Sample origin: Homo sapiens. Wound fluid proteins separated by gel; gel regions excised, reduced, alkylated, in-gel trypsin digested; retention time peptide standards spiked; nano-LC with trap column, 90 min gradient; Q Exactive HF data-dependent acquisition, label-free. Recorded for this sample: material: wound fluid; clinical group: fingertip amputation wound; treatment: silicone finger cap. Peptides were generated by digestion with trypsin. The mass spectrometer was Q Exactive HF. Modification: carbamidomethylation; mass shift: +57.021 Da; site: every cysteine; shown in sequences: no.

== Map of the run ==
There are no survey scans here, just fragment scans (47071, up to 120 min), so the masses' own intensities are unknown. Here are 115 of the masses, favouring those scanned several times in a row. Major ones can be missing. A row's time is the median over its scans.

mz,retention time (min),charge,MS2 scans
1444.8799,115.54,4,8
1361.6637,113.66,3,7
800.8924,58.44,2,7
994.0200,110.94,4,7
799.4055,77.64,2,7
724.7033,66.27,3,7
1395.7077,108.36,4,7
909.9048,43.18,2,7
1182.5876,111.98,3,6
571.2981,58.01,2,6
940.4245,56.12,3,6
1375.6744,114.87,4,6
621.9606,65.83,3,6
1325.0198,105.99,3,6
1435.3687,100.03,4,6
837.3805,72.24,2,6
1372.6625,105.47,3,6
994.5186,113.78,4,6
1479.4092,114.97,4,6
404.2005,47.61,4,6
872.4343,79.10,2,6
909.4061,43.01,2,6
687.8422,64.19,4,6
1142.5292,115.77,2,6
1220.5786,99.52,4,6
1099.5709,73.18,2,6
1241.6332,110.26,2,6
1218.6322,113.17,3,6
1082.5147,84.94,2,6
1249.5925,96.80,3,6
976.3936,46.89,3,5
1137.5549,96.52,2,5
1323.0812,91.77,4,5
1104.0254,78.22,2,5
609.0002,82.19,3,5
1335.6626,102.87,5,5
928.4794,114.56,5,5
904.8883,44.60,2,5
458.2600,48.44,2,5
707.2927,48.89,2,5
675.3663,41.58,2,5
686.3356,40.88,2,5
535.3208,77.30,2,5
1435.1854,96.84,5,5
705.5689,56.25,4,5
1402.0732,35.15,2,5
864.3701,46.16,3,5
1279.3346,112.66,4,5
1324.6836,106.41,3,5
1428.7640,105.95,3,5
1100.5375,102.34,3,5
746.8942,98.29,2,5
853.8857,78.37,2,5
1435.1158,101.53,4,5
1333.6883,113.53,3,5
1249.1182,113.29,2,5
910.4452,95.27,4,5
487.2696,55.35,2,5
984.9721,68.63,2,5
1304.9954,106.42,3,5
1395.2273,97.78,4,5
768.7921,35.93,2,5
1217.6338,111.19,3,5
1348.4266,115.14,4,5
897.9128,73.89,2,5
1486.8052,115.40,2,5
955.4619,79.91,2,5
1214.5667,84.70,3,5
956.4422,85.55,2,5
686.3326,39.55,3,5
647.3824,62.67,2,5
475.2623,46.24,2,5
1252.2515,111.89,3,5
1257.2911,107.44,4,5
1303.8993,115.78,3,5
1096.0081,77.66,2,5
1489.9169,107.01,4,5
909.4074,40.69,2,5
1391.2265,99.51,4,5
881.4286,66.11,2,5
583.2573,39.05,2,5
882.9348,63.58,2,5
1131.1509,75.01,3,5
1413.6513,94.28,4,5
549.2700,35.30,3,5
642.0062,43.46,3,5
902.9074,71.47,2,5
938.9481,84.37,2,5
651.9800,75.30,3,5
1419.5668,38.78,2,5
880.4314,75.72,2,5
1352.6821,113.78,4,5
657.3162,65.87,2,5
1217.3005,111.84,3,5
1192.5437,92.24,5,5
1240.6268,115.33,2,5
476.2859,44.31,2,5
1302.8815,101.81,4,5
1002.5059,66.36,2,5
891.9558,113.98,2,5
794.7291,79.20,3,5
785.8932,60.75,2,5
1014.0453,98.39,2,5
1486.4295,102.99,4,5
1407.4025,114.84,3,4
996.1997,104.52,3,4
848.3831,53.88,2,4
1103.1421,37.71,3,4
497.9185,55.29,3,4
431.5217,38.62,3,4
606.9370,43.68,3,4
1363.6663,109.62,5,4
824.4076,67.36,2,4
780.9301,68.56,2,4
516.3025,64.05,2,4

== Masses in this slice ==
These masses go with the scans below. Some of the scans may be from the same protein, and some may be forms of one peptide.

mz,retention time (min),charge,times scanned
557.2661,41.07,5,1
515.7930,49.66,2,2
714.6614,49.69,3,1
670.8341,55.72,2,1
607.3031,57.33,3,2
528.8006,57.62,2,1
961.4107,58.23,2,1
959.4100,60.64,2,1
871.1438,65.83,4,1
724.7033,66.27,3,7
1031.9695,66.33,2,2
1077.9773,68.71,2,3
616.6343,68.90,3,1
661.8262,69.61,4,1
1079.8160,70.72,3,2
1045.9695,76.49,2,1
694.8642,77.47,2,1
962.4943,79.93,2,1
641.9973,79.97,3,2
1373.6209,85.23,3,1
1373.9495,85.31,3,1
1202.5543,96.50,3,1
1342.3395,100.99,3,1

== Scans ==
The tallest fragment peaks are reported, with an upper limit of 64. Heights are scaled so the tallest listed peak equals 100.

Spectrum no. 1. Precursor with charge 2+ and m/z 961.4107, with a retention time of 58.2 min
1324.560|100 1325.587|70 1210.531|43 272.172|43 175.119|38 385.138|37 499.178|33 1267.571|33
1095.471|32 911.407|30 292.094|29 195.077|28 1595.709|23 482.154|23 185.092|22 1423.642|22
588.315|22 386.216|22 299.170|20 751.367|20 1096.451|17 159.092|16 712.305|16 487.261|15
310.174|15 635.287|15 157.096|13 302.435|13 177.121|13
Peak labels: [(175.119, "y1"), (272.172, "y2"), (386.216, "y3"), (487.261, "y4"), (588.315, "y5"), (751.367, "y6"), (911.407, "y7"), (1210.531, "y9"), (1267.571, "y10"), (1324.560, "y11"), (1423.642, "y12"), (1595.709, "y14"), (499.178, "b5"), (1095.471, "y8-H2O"), (1096.451, "y8-NH3"), (195.077, "b2-NH3"), (482.154, "b5-NH3"), (157.096, "int. VG"), (385.138, "int. PDGD"), (159.092, "immonium W")]
Interpretation: NPDGDVGGPW(ox)CYTTNPR, fair; or NPDGDVGGP(ox)WCYTTNPR, speculative
Positional isomers that this scan does not fully resolve.
Source protein: Plasminogen (PLG, P00747), if the peptide is right

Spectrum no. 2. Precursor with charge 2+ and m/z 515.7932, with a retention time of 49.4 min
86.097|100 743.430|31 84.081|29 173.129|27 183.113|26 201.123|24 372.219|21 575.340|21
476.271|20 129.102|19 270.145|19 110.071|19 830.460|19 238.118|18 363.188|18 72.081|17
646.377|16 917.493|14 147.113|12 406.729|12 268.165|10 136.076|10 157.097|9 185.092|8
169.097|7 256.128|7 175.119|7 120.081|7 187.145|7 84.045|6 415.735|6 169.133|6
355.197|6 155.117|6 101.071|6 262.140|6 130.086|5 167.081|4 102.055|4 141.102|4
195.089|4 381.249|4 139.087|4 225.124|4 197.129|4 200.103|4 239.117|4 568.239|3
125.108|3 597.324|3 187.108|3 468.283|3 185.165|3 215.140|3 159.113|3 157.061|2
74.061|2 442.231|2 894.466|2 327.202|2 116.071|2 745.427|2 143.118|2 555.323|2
Peak labels: [(147.113, "y1"), (262.140, "y2"), (363.188, "y3"), (476.271, "y4"), (575.340, "y5"), (646.377, "y6"), (743.430, "y7"), (372.219, "y7++"), (830.460, "y8"), (415.735, "y8++"), (917.493, "y9"), (201.123, "b2"), (129.102, "y1-H2O"), (130.086, "y1-NH3"), (406.729, "y8-H2O++"), (183.113, "b2-H2O"), (270.145, "b3-H2O"), (173.129, "a2"), (141.102, "int. PA-CO"), (157.097, "int. SP-CO"), (167.081, "int. SP-H2O"), (169.097, "int. PA"), (185.092, "int. SP"), (187.145, "int. IT-CO"), (197.129, "int. IT-H2O"), (215.140, "int. IT"), (238.118, "int. SPA-H2O"), (256.128, "int. SPA"), (268.165, "int. PAV"), (355.197, "int. SPAV"), (381.249, "int. PAVI"), (597.324, "int. PAVITD"), (72.081, "immonium V"), (74.061, "immonium T"), (84.081, "immonium K-NH3"), (86.097, "immonium L/I")]
Interpretation: LSSPAVITDK, firm
Source protein: Plasminogen (PLG, P00747)

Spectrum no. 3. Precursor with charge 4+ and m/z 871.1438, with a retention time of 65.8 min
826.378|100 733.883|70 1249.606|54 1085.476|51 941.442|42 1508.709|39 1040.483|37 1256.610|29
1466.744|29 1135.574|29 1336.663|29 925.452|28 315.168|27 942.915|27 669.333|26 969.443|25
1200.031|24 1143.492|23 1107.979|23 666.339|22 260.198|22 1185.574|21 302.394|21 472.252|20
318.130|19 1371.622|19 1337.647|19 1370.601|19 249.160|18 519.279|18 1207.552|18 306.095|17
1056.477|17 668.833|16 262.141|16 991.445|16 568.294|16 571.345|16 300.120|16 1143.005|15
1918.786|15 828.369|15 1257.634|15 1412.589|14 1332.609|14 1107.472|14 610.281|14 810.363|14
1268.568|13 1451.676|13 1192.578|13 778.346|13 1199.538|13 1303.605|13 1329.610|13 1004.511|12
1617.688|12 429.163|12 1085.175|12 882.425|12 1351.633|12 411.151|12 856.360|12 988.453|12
Peak labels: [(262.141, "y2"), (519.279, "y4"), (666.339, "y5"), (826.378, "y6"), (925.452, "y7"), (1135.574, "y9"), (568.294, "y9++"), (1249.606, "y11"), (1336.663, "y12"), (668.833, "y12++"), (1451.676, "y13"), (1508.709, "y14"), (1107.472, "y21++"), (1143.005, "y22++"), (1199.538, "y23++"), (315.168, "b3"), (810.363, "y15-NH3++"), (300.120, "int. STE-H2O"), (318.130, "int. STE"), (669.333, "y12++ M+1"), (1107.979, "y21++ M+1"), (1200.031, "y23++ M+1")]
Interpretation: VQSTELCAGHLAGGTDSCQGDSGGPLVCFEKDK with an M+1 precursor, fair; or VQSTELCAGHLAGGTDSCQ(deam)GDSGGPLVCFEKDK, speculative
Either deamidation, or the instrument picked a heavier isotope.
Source protein: Plasminogen (PLG, P00747)

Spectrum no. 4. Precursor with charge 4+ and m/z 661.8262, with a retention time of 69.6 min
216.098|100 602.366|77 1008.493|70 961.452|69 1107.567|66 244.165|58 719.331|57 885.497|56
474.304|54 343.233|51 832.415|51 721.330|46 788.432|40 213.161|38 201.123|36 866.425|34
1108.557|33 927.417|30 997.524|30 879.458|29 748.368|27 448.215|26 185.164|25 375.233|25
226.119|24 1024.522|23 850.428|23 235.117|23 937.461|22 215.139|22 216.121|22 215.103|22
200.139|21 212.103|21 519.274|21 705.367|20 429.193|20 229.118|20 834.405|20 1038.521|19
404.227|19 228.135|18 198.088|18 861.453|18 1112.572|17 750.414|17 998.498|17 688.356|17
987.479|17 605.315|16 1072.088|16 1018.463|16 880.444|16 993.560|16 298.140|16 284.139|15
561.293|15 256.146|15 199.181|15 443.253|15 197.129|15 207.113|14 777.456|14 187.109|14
Peak labels: [(375.233, "y3"), (474.304, "y4"), (602.366, "y5"), (788.432, "y6"), (885.497, "y7"), (443.253, "y7++"), (850.428, "y14++"), (987.479, "y17++"), (688.356, "y11-NH3++")]
Interpretation: CPGRVVGGCVAHPHSWPWQVSLR with an M+2 precursor, good
Source protein: Plasminogen (PLG, P00747)

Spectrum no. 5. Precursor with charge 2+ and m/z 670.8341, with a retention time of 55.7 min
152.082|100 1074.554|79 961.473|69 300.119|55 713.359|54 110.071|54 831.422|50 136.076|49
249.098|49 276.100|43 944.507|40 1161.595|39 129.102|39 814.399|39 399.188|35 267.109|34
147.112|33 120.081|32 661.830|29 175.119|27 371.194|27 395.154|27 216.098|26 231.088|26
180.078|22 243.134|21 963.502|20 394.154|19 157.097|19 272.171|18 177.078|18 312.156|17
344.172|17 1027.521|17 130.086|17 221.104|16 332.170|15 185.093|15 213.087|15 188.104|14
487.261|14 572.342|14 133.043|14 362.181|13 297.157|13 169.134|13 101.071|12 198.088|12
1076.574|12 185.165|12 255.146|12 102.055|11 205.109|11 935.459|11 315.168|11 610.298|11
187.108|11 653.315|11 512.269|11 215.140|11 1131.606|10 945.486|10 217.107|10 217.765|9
Peak labels: [(175.119, "y1"), (272.171, "y2"), (487.261, "y4"), (713.359, "y6"), (814.399, "y7"), (961.473, "y8"), (1074.554, "y9"), (1161.595, "y10"), (180.078, "b1"), (267.109, "b2"), (255.146, "y2-NH3"), (399.188, "y7-NH3++"), (249.098, "b2-H2O"), (362.181, "b3-H2O"), (610.298, "b5-H2O"), (152.082, "a1"), (661.830, "prec-H2O++"), (188.104, "int. TN-CO"), (198.088, "int. TN-H2O"), (216.098, "int. TN"), (102.055, "immonium E"), (110.071, "immonium H"), (120.081, "immonium F")]
Interpretation: (ac)-HSIFTPETNPR, good
Source protein: Plasminogen (PLG, P00747)

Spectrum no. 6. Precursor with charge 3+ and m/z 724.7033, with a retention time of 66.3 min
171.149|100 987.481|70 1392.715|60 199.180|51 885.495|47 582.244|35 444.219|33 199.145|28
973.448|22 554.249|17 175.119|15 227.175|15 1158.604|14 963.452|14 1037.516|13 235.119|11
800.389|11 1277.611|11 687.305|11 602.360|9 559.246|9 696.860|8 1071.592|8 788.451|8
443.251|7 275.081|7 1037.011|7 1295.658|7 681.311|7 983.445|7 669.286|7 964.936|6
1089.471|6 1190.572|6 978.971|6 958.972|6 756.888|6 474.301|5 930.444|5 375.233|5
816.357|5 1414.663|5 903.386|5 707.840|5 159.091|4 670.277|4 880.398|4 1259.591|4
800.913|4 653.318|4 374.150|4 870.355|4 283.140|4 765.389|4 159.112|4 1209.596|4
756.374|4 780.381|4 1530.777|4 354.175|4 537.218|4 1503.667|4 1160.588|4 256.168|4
Peak labels: [(175.119, "y1"), (375.233, "y3"), (474.301, "y4"), (602.360, "y5"), (788.451, "y6"), (885.495, "y7"), (443.251, "y7++"), (1158.604, "y9"), (1295.658, "y10"), (1392.715, "y11"), (696.860, "y11++"), (765.389, "y12++"), (800.913, "y13++"), (930.444, "y15++"), (958.972, "y16++"), (987.481, "y17++"), (1037.011, "y18++"), (199.145, "b2"), (256.168, "b3"), (780.381, "b8"), (756.374, "y12-H2O++"), (756.888, "y12-NH3++"), (978.971, "y17-NH3++"), (171.149, "a2"), (235.119, "int. HP"), (275.081, "int. GGC"), (374.150, "int. VGGC"), (159.091, "immonium W"), (1037.516, "y18++ M+1")]
Interpretation: VVGGCVAHPHSWPWQVSLR, firm
Source protein: Plasminogen (PLG, P00747)

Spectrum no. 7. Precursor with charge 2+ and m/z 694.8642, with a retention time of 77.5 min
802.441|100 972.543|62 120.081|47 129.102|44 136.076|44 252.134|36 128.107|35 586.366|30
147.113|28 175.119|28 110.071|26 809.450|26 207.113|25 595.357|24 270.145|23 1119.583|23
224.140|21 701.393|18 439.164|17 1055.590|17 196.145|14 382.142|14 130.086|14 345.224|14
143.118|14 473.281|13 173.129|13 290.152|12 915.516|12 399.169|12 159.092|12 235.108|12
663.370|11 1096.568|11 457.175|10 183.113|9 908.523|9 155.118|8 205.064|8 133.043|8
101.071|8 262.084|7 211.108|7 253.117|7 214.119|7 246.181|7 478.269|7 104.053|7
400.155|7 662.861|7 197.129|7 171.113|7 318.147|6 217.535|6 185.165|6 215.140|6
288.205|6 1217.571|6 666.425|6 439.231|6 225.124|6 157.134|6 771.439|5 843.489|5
Peak labels: [(175.119, "y1"), (288.205, "y2"), (345.224, "y3"), (473.281, "y4"), (586.366, "y5"), (701.393, "y6"), (802.441, "y7"), (915.516, "y8"), (972.543, "y9"), (1119.583, "y10"), (270.145, "b2"), (478.269, "y9-NH3++"), (1055.590, "y10-CH4SO"), (252.134, "b2-H2O"), (253.117, "b2-NH3"), (399.169, "b3-H2O"), (400.155, "b3-NH3"), (457.175, "b4-NH3"), (128.107, "a1"), (662.861, "prec-CH4SO++"), (143.118, "int. GI-CO"), (171.113, "int. GI"), (197.129, "int. IT-H2O"), (205.064, "int. M(ox)G"), (215.140, "int. IT"), (262.084, "int. NM(ox)"), (318.147, "int. M(ox)GI"), (101.071, "immonium Q"), (104.053, "immonium M")]
Interpretation: (ac)-LNM(ox)GITDLQGLR, speculative
Source protein: Complement C4-A (C4A, P0C0L4) (or a close relative), if the peptide is right

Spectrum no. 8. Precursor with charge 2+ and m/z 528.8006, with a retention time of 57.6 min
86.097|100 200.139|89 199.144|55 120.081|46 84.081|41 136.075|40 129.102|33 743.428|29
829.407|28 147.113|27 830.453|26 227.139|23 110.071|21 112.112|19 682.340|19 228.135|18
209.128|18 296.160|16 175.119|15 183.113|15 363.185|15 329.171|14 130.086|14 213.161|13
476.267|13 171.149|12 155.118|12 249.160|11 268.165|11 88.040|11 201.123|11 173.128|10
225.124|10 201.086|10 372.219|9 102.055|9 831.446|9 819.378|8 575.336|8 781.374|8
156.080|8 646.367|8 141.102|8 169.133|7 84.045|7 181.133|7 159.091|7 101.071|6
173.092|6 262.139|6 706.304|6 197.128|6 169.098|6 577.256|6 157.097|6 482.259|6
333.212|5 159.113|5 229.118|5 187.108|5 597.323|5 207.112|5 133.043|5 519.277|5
Relative to scan 2, the neutral mass is about 26.01 Da heavier. Shared peaks include scan 2's y2, y3, y4, y5, y6, y7, y7++ and y8. Shifted by that mass: that scan's b2 to 227.139.
Peak labels: [(147.113, "y1"), (262.139, "y2"), (363.185, "y3"), (476.267, "y4"), (575.336, "y5"), (646.367, "y6"), (743.428, "y7"), (372.219, "y7++"), (830.453, "y8"), (227.139, "b2"), (482.259, "b5"), (129.102, "y1-H2O"), (130.086, "y1-NH3"), (209.128, "b2-H2O"), (296.160, "b3-H2O"), (112.112, "a1"), (199.144, "a2"), (268.165, "int. PAV"), (597.323, "int. PAVITD"), (84.081, "immonium K-NH3"), (86.097, "immonium L/I"), (88.040, "immonium D")]
Interpretation: (+26)-LSSPAVITDK, good
Source protein: Plasminogen (PLG, P00747)

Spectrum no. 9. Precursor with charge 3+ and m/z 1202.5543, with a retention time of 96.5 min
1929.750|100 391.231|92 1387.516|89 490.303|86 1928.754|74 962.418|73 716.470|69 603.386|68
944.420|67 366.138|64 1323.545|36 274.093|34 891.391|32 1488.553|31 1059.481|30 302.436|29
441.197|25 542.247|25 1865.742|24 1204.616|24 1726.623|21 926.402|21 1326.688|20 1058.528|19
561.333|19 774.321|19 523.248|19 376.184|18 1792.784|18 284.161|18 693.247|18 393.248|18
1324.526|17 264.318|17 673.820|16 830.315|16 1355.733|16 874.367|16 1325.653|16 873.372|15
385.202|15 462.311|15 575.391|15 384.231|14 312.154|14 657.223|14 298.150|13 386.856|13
Peak labels: [(376.184, "y4"), (523.248, "y5"), (830.315, "y7"), (1387.516, "y12"), (1488.553, "y13"), (1928.754, "y17"), (693.247, "b7"), (891.391, "b9"), (962.418, "b10"), (1059.481, "b11"), (774.321, "b8-H2O"), (873.372, "b9-H2O"), (944.420, "b10-H2O"), (312.154, "int. PDV"), (391.231, "int. PPPV"), (393.248, "int. PPVV"), (441.197, "int. PDVE"), (490.303, "int. PPPVV"), (542.247, "int. PDVET"), (603.386, "int. PPPVVL"), (1929.750, "y17 M+1")]
Interpretation: CSGTEASVVAPPPVVLLPDVETPSEEDCM(ox)FGN(deam)GK, good
Source protein: Plasminogen (PLG, P00747)

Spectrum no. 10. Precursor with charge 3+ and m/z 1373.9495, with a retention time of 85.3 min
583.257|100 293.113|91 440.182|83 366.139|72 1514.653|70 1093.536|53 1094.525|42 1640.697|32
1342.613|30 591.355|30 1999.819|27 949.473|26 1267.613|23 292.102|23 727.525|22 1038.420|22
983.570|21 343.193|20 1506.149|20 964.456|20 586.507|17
Peak labels: [(583.257, "y4"), (949.473, "y8"), (1093.536, "y10"), (1640.697, "y15"), (293.113, "b2"), (440.182, "b3"), (1094.525, "b20-NH3++")]
Interpretation: YEFLN(deam)GRVQSTELCAGHLAGGTDSCQGDSGGPLVCFEK with an M+2 precursor, tentative
Source protein: Plasminogen (PLG, P00747), if the peptide is right

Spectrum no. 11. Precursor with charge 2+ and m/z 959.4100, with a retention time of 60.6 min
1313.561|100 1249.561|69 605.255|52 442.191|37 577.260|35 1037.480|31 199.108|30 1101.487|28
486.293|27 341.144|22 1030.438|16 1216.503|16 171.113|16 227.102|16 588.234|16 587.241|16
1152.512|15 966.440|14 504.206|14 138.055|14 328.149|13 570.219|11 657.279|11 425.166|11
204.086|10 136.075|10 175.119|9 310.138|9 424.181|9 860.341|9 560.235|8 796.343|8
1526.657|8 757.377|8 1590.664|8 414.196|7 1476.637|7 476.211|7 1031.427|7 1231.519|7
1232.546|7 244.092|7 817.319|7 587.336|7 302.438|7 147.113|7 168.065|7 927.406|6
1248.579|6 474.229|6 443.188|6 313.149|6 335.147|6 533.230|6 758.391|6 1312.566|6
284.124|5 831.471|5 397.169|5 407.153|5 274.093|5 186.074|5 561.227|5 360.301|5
Peak labels: [(175.119, "y1"), (335.147, "y2"), (860.341, "y6"), (1030.438, "y8"), (1101.487, "y9"), (1216.503, "y10"), (1313.561, "y11"), (657.279, "y11++"), (1476.637, "y12"), (1590.664, "y13"), (199.108, "b2"), (328.149, "b3"), (442.191, "b4"), (605.255, "b5"), (796.343, "y6-CH4SO"), (966.440, "y8-CH4SO"), (1037.480, "y9-CH4SO"), (1152.512, "y10-CH4SO"), (1249.561, "y11-CH4SO"), (1526.657, "y13-CH4SO"), (310.138, "b3-H2O"), (424.181, "b4-H2O"), (425.166, "b4-NH3"), (587.241, "b5-H2O"), (588.234, "b5-NH3"), (171.113, "a2"), (414.196, "a4"), (577.260, "a5"), (927.406, "prec-CH4SO++"), (227.102, "int. PE"), (244.092, "int. EN"), (284.124, "int. PN(deam)A"), (341.144, "int. PEN"), (407.153, "int. ENY"), (504.206, "int. PENY"), (136.075, "immonium Y")]
Interpretation: TPENYPN(deam)AGLTM(ox)NYCR, firm
Source protein: Plasminogen (PLG, P00747)

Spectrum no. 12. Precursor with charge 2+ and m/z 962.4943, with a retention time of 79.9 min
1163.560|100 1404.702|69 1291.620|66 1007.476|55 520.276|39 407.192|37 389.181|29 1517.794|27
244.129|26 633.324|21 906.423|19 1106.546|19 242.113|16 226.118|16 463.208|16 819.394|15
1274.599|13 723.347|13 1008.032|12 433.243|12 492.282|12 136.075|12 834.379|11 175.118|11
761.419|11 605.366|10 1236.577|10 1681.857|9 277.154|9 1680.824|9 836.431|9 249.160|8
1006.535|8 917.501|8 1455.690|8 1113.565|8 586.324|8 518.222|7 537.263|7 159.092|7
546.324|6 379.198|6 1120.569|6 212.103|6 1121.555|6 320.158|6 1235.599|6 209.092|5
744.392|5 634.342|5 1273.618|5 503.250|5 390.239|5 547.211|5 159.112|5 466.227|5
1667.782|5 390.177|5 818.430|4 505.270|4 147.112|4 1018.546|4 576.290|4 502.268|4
Peak labels: [(175.118, "y1"), (463.208, "y4"), (576.290, "y5"), (819.394, "y7"), (906.423, "y8"), (1007.476, "y9"), (1106.546, "y10"), (1163.560, "y11"), (1291.620, "y12"), (1404.702, "y13"), (1517.794, "y14"), (244.129, "b2"), (407.192, "b3"), (520.276, "b4"), (761.419, "b6"), (818.430, "b7"), (917.501, "b8"), (1018.546, "b9"), (1273.618, "y12-H2O"), (1274.599, "y12-NH3"), (226.118, "b2-H2O"), (389.181, "b3-H2O"), (502.268, "b4-H2O"), (503.250, "b4-NH3"), (744.392, "b6-NH3"), (379.198, "a3"), (492.282, "a4"), (249.160, "int. YI-CO"), (277.154, "int. YI"), (390.239, "int. YIL"), (136.075, "immonium Y"), (159.092, "immonium W")]
Interpretation: DKYILQGVTSWGLGCAR, firm
Source protein: Plasminogen (PLG, P00747) (or a close relative)

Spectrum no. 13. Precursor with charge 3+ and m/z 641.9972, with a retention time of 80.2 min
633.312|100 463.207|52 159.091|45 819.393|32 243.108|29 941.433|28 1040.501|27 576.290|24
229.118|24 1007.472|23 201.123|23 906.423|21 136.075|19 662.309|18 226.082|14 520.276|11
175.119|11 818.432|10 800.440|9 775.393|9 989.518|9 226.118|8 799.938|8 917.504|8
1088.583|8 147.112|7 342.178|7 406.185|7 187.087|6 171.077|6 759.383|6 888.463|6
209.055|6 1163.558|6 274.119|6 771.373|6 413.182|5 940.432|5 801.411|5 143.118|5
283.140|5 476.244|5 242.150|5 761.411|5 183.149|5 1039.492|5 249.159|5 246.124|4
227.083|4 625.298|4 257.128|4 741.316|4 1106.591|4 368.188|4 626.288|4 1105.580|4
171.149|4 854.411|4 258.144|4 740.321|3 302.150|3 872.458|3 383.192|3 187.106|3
The same neutral mass as scan 12, at another charge and at about the same time. Shared peaks include scan 12's b8, y1, y4, y5, y7, y8, y9 and y11.
Peak labels: [(175.119, "y1"), (406.185, "y3"), (463.207, "y4"), (576.290, "y5"), (633.312, "y6"), (819.393, "y7"), (906.423, "y8"), (1007.472, "y9"), (1163.558, "y11"), (520.276, "b4"), (761.411, "b6"), (818.432, "b7"), (917.504, "b8"), (1105.580, "b10"), (226.118, "b2-H2O"), (801.411, "b7-NH3"), (201.123, "int. VT"), (242.150, "int. LQ"), (246.124, "int. SW-CO"), (258.144, "int. GVT"), (274.119, "int. SW"), (136.075, "immonium Y"), (159.091, "immonium W"), (1106.591, "b10 M+1")]
Interpretation: DKYILQGVTSWGLGCAR, firm
Source protein: Plasminogen (PLG, P00747) (or a close relative)

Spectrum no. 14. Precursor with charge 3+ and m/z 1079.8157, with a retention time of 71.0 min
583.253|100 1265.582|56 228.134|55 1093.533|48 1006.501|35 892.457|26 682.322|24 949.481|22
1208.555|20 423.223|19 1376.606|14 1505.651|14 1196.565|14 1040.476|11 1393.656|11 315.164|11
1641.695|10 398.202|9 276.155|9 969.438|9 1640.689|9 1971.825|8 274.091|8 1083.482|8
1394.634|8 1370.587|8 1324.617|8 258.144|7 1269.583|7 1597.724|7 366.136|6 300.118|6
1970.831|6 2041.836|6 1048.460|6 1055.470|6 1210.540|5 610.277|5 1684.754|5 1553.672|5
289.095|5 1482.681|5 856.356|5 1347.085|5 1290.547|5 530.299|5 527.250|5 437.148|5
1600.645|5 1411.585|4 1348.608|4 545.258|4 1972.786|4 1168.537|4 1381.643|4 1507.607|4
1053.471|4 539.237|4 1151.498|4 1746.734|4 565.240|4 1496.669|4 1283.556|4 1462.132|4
Peak labels: [(276.155, "y2"), (423.223, "y3"), (583.253, "y4"), (682.322, "y5"), (398.202, "y6++"), (892.457, "y7"), (949.481, "y8"), (1006.501, "y9"), (1093.533, "y10"), (1208.555, "y11"), (1265.582, "y12"), (1393.656, "y13"), (1553.672, "y14"), (1640.689, "y15"), (1970.831, "y19"), (2041.836, "y20"), (1210.540, "y24++"), (1290.547, "y25++"), (1347.085, "y26++"), (1462.132, "y28++"), (1505.651, "y29++"), (228.134, "b2"), (315.164, "b3"), (545.258, "b5"), (1083.482, "b10"), (1196.565, "b11"), (1324.617, "b13"), (1381.643, "b14"), (1482.681, "b15"), (1597.724, "b16"), (1684.754, "b17"), (258.144, "y2-H2O"), (565.240, "y4-H2O"), (1376.606, "y13-NH3"), (527.250, "b5-H2O"), (289.095, "int. CQ"), (437.148, "int. CFE"), (1641.695, "y15 M+1"), (1971.825, "y19 M+1")]
Interpretation: VQSTELCAGHLAGGTDSCQGDSGGPLVCFEK, firm
Source protein: Plasminogen (PLG, P00747)

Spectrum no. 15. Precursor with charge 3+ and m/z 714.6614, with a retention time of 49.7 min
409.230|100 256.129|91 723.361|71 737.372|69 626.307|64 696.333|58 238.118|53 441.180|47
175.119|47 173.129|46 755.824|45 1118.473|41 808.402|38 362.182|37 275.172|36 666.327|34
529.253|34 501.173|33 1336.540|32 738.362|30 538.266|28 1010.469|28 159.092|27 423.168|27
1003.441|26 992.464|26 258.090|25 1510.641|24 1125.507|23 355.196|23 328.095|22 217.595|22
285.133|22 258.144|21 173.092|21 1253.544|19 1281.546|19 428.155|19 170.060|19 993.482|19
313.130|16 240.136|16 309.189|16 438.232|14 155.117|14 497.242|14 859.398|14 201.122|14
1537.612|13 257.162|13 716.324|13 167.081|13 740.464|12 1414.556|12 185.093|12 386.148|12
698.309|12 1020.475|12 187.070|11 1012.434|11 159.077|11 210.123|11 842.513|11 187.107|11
Peak labels: [(175.119, "y1"), (409.230, "y3"), (538.266, "y4"), (666.327, "y5"), (737.372, "y6"), (808.402, "y7"), (1010.469, "y8"), (1125.507, "y9"), (1253.544, "y10"), (1510.641, "y12"), (755.824, "y12++"), (173.092, "b2"), (992.464, "y8-H2O"), (698.309, "y11-H2O++"), (256.129, "b3-H2O"), (355.196, "b4-H2O"), (258.144, "int. VTG"), (386.148, "int. PCQ"), (501.173, "int. PCQD"), (159.092, "immonium W")]
Interpretation: ATTVTGTPCQDW(ox)AAQEPHR, good
Source protein: Plasminogen (PLG, P00747)

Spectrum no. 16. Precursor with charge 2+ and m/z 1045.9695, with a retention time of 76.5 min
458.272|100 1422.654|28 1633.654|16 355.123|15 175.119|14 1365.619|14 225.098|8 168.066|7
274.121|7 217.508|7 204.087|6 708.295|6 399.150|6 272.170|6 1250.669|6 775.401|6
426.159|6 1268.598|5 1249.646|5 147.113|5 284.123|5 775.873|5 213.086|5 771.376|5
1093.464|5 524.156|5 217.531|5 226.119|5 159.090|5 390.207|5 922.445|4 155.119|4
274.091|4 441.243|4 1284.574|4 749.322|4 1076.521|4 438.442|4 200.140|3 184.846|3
Peak labels: [(175.119, "y1"), (458.272, "y4"), (775.401, "y7"), (922.445, "y8"), (1365.619, "y11"), (1422.654, "y12"), (775.873, "y13++"), (355.123, "b3"), (426.159, "b4"), (1633.654, "b14"), (441.243, "y4-NH3"), (524.156, "b5-NH3"), (708.295, "b7-H2O"), (213.086, "int. PD"), (284.123, "int. PDA"), (399.150, "int. PDAD"), (159.090, "immonium W")]
Interpretation: (fo)-NPDADKGPWCFTTDPSVR, good
Source protein: Plasminogen (PLG, P00747)

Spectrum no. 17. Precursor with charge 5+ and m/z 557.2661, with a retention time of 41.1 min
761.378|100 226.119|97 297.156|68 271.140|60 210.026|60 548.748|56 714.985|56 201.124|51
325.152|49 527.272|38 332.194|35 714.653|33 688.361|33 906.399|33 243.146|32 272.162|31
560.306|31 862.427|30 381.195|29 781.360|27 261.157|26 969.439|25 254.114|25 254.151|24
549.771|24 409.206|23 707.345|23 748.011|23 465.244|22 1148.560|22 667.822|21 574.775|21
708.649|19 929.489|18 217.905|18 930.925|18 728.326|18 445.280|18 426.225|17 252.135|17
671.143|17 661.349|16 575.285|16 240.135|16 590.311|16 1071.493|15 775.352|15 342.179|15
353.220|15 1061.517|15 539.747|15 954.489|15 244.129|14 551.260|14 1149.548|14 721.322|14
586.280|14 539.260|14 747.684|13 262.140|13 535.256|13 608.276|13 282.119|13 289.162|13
Peak labels: [(289.162, "y2"), (426.225, "y3"), (527.272, "y4"), (761.378, "y6"), (381.195, "y6++"), (862.427, "y7"), (1061.517, "y9"), (1148.560, "y10"), (574.775, "y10++"), (667.822, "y11++"), (930.925, "y15++"), (1071.493, "y18++"), (714.653, "y18+++"), (747.684, "y19+++"), (781.360, "y20+++"), (271.140, "b3"), (342.179, "b4"), (254.114, "b3-NH3"), (325.152, "b4-NH3"), (243.146, "a3"), (226.119, "int. VSG-H2O"), (244.129, "int. VSG"), (254.151, "int. AVT-H2O"), (272.162, "int. AVT"), (282.119, "int. SGH"), (714.985, "y18+++ M+1")]
Interpretation: GNVAVTVSGHTCQHWSAQTPHTHNR, firm
Source protein: Plasminogen (PLG, P00747)

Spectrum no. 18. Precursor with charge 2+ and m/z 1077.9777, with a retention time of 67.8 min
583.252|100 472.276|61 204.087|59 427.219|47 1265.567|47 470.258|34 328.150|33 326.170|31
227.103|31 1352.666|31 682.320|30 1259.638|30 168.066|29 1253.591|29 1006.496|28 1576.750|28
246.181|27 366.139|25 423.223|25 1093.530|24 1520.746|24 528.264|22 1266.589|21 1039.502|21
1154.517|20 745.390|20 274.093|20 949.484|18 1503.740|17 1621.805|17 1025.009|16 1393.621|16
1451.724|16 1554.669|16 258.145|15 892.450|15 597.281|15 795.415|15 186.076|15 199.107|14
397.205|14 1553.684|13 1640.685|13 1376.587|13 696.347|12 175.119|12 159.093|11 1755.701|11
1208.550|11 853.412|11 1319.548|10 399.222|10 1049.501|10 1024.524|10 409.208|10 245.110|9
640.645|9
Compared with scan 14, this peptide measures about 1082.48 Da lighter. Recurring here: scan 14's y7, y8, y9, y10, y11, y12, y14 and y15.
Peak labels: [(423.223, "y3"), (583.252, "y4"), (682.320, "y5"), (795.415, "y6"), (892.450, "y7"), (949.484, "y8"), (1006.496, "y9"), (1093.530, "y10"), (1208.550, "y11"), (1265.567, "y12"), (1393.621, "y13"), (1553.684, "y14"), (1640.685, "y15"), (1755.701, "y16"), (258.145, "y2-H2O"), (1376.587, "y13-NH3"), (1554.669, "b17-H2O")]
Interpretation: LAGGTDSCQGDSGGPLVCFEK, firm
Source protein: Plasminogen (PLG, P00747)

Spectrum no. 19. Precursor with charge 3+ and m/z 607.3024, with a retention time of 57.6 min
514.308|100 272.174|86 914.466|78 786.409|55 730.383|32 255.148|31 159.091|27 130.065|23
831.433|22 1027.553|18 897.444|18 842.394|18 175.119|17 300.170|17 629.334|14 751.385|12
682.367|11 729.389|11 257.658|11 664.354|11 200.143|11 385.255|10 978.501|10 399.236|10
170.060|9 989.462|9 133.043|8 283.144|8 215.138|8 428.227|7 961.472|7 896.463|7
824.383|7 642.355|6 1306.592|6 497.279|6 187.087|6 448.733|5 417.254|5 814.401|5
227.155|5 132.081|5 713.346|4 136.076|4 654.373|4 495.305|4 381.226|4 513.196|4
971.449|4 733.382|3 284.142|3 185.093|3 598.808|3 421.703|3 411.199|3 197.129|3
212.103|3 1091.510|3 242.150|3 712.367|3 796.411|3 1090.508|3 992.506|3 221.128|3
Peak labels: [(175.119, "y1"), (417.254, "y3"), (514.308, "y4"), (257.658, "y4++"), (629.334, "y5"), (730.383, "y6"), (831.433, "y7"), (978.501, "y8"), (399.236, "b3"), (682.367, "b5"), (842.394, "b6"), (421.703, "b6++"), (989.462, "b7"), (1090.508, "b8"), (1306.592, "b10"), (497.279, "y4-NH3"), (712.367, "y6-H2O"), (713.346, "y6-NH3"), (814.401, "y7-NH3"), (961.472, "y8-NH3"), (381.226, "b3-H2O"), (664.354, "b5-H2O"), (824.383, "b6-H2O"), (971.449, "b7-H2O"), (215.138, "a2"), (654.373, "a5"), (212.103, "int. PN"), (133.043, "immonium C(cam)"), (159.091, "immonium W"), (1091.510, "b8 M+1")]
Interpretation: ELRPWCFTTDPNKR, firm
Source protein: Plasminogen (PLG, P00747)
Probable co-eluting peptide: WLQGSQELPR (2+, m/z 607.32): b2 300.170, y3 385.255, b3 428.227, y5 642.355, y6 729.389, y7 786.409, y8 914.466, y9 1027.553

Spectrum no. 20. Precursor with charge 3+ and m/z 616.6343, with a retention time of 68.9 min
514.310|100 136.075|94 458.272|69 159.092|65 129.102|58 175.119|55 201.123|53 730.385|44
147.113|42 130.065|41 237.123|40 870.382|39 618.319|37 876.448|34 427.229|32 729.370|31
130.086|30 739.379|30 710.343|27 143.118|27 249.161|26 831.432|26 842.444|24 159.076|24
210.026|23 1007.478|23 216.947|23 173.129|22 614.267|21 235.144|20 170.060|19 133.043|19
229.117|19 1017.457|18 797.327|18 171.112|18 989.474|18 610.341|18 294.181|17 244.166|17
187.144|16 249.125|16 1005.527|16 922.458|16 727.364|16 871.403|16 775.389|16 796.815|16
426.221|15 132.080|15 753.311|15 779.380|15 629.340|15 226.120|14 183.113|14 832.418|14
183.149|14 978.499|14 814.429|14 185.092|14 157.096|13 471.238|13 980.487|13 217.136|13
Relative to scan 19, this peptide measures about 28.00 Da heavier. Shared peaks include scan 19's y1, y4, y5, y6, y7 and y8. Moved by the same mass: scan 19's b3 to 427.229, b7 to 1017.457.
Peak labels: [(175.119, "y1"), (514.310, "y4"), (629.340, "y5"), (730.385, "y6"), (831.432, "y7"), (978.499, "y8"), (427.229, "b3"), (1017.457, "b7"), (133.043, "immonium C(cam)"), (159.092, "immonium W")]
Interpretation: (fo)-ELRPWCFTTDPNKR, tentative
Source protein: Plasminogen (PLG, P00747), if the peptide is right

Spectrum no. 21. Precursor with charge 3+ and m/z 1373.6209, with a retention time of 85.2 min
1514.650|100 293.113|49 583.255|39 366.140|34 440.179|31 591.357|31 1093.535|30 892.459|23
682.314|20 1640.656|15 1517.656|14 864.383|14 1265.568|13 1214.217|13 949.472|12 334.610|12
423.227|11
Peak labels: [(423.227, "y3"), (583.255, "y4"), (682.314, "y5"), (892.459, "y7"), (949.472, "y8"), (1093.535, "y10"), (1265.568, "y12"), (293.113, "b2"), (440.179, "b3"), (864.383, "b7-NH3")]
Interpretation: YEFLN(deam)GRVQSTELCAGHLAGGTDSCQGDSGGPLVCFEK with an M+1 precursor, tentative; or YEFLNGRVQSTELCAGHLAGGTDSCQGDSGGPLVCFEK with an M+2 precursor, speculative
Either deamidation, or the instrument picked a heavier isotope.
Source protein: Plasminogen (PLG, P00747), if the peptide is right

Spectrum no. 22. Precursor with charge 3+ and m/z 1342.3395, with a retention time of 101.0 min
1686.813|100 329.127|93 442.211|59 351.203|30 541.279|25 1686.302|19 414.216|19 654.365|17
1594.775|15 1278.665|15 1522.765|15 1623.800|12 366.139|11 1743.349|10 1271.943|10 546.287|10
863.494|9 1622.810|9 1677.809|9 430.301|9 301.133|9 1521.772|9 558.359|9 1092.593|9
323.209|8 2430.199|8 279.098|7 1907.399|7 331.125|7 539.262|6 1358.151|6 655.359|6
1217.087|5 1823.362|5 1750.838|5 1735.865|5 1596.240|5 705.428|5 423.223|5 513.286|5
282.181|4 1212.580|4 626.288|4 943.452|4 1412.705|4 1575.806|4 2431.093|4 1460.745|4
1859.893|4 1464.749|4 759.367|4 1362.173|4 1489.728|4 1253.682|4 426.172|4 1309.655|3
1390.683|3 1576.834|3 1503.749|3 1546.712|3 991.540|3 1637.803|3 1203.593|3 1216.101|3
Peak labels: [(430.301, "y4"), (558.359, "y6"), (705.428, "y7"), (863.494, "y9"), (991.540, "y10"), (1092.593, "y11"), (1278.665, "y13"), (1464.749, "y14"), (1521.772, "y15"), (1622.810, "y16"), (1637.803, "y30++"), (1686.302, "y31++"), (541.279, "b5"), (654.365, "b6"), (1503.749, "y15-H2O"), (1677.809, "y31-NH3++"), (1735.865, "b16-NH3"), (513.286, "a5"), (282.181, "int. IPA"), (329.127, "int. PAC"), (442.211, "int. IPAC"), (539.262, "int. PACLP"), (1522.765, "y15 M+1"), (1623.800, "y16 M+1")]
Interpretation: VIPACLPSPNYVVADRTECFITGWGETQGTFGAGLLK, good
Source protein: Plasminogen (PLG, P00747)

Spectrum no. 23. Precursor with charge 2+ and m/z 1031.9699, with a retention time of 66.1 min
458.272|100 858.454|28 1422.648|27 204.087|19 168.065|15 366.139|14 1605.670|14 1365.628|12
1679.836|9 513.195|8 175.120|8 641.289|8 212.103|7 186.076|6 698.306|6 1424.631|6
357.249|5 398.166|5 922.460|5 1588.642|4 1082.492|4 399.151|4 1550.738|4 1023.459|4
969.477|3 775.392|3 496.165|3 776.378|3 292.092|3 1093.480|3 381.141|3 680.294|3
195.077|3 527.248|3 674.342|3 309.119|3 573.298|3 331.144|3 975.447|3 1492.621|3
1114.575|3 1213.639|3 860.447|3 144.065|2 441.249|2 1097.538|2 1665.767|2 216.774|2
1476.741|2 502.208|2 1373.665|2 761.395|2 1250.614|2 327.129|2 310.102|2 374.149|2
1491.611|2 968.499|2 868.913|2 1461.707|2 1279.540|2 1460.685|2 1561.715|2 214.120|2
Compared with scan 16, this peptide measures about 28.00 Da lighter. Recurring here: that scan's y1, y4, y7, y8, y11 and y12. Shifted by that mass: that scan's b3 to 327.129, b4 to 398.166, b14 to 1605.670.
Peak labels: [(175.120, "y1"), (458.272, "y4"), (573.298, "y5"), (674.342, "y6"), (775.392, "y7"), (922.460, "y8"), (1082.492, "y9"), (1365.628, "y11"), (1422.648, "y12"), (1550.738, "y13"), (1665.767, "y14"), (868.913, "y15++"), (212.103, "b2"), (327.129, "b3"), (398.166, "b4"), (513.195, "b5"), (641.289, "b6"), (698.306, "b7"), (1605.670, "b14"), (441.249, "y4-NH3"), (195.077, "b2-NH3"), (309.119, "b3-H2O"), (310.102, "b3-NH3"), (381.141, "b4-NH3"), (496.165, "b5-NH3"), (680.294, "b7-H2O"), (1588.642, "b14-NH3"), (1023.459, "prec-NH3++"), (399.151, "int. PDAD"), (527.248, "int. PDADK")]
Interpretation: NPDADKGPWCFTTDPSVR, firm
Source protein: Plasminogen (PLG, P00747)

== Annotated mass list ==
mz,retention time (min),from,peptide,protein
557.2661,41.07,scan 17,GNVAVTVSGHTCQHWSAQTPHTHNR,PLG
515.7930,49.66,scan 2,LSSPAVITDK,PLG
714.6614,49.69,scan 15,ATTVTGTPCQDW(ox)AAQEPHR,PLG
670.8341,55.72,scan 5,(ac)-HSIFTPETNPR,PLG
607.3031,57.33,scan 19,ELRPWCFTTDPNKR,PLG
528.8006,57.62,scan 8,(+26)-LSSPAVITDK,PLG
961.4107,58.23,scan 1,NPDGDVGGPW(ox)CYTTNPR (uncertain),"PLG, if the peptide is right"
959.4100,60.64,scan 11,TPENYPN(deam)AGLTM(ox)NYCR,PLG
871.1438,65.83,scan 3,VQSTELCAGHLAGGTDSCQGDSGGPLVCFEKDK with an M+1 precursor (uncertain),PLG
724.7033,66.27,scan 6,VVGGCVAHPHSWPWQVSLR,PLG
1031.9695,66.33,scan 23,NPDADKGPWCFTTDPSVR,PLG
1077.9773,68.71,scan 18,LAGGTDSCQGDSGGPLVCFEK,PLG
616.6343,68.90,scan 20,(fo)-ELRPWCFTTDPNKR (uncertain),"PLG, if the peptide is right"
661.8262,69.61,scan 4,CPGRVVGGCVAHPHSWPWQVSLR with an M+2 precursor,PLG
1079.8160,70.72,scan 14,VQSTELCAGHLAGGTDSCQGDSGGPLVCFEK,PLG
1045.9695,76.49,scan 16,(fo)-NPDADKGPWCFTTDPSVR,PLG
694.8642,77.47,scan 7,(ac)-LNM(ox)GITDLQGLR (only a guess),"C4A (or a close relative), if the peptide is right"
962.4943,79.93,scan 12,DKYILQGVTSWGLGCAR,PLG (or a close relative)
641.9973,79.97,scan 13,DKYILQGVTSWGLGCAR,PLG (or a close relative)
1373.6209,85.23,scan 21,YEFLN(deam)GRVQSTELCAGHLAGGTDSCQGDSGGPLVCFEK with an M+1 precursor (only a guess),"PLG, if the peptide is right"
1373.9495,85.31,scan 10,YEFLN(deam)GRVQSTELCAGHLAGGTDSCQGDSGGPLVCFEK with an M+2 precursor (uncertain),"PLG, if the peptide is right"
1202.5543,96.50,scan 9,CSGTEASVVAPPPVVLLPDVETPSEEDCM(ox)FGN(deam)GK,PLG
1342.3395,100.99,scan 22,VIPACLPSPNYVVADRTECFITGWGETQGTFGAGLLK,PLG

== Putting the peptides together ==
- Scans 2, 3, 4, 5, 6, 8, 9, 11, 12, 13, 14, 15, 16, 17, 18, 19, 22 and 23: 15 peptides of Plasminogen (PLG, P00747). These scans cover residues 240-253, 285-309, 412-445, 454-487, 494-523, 577-599, 671-717 and 739-786 of its 810 residues. 1 of the peptides could also come from a close relative. Scans 1, 10, 20 and 21 may belong here too.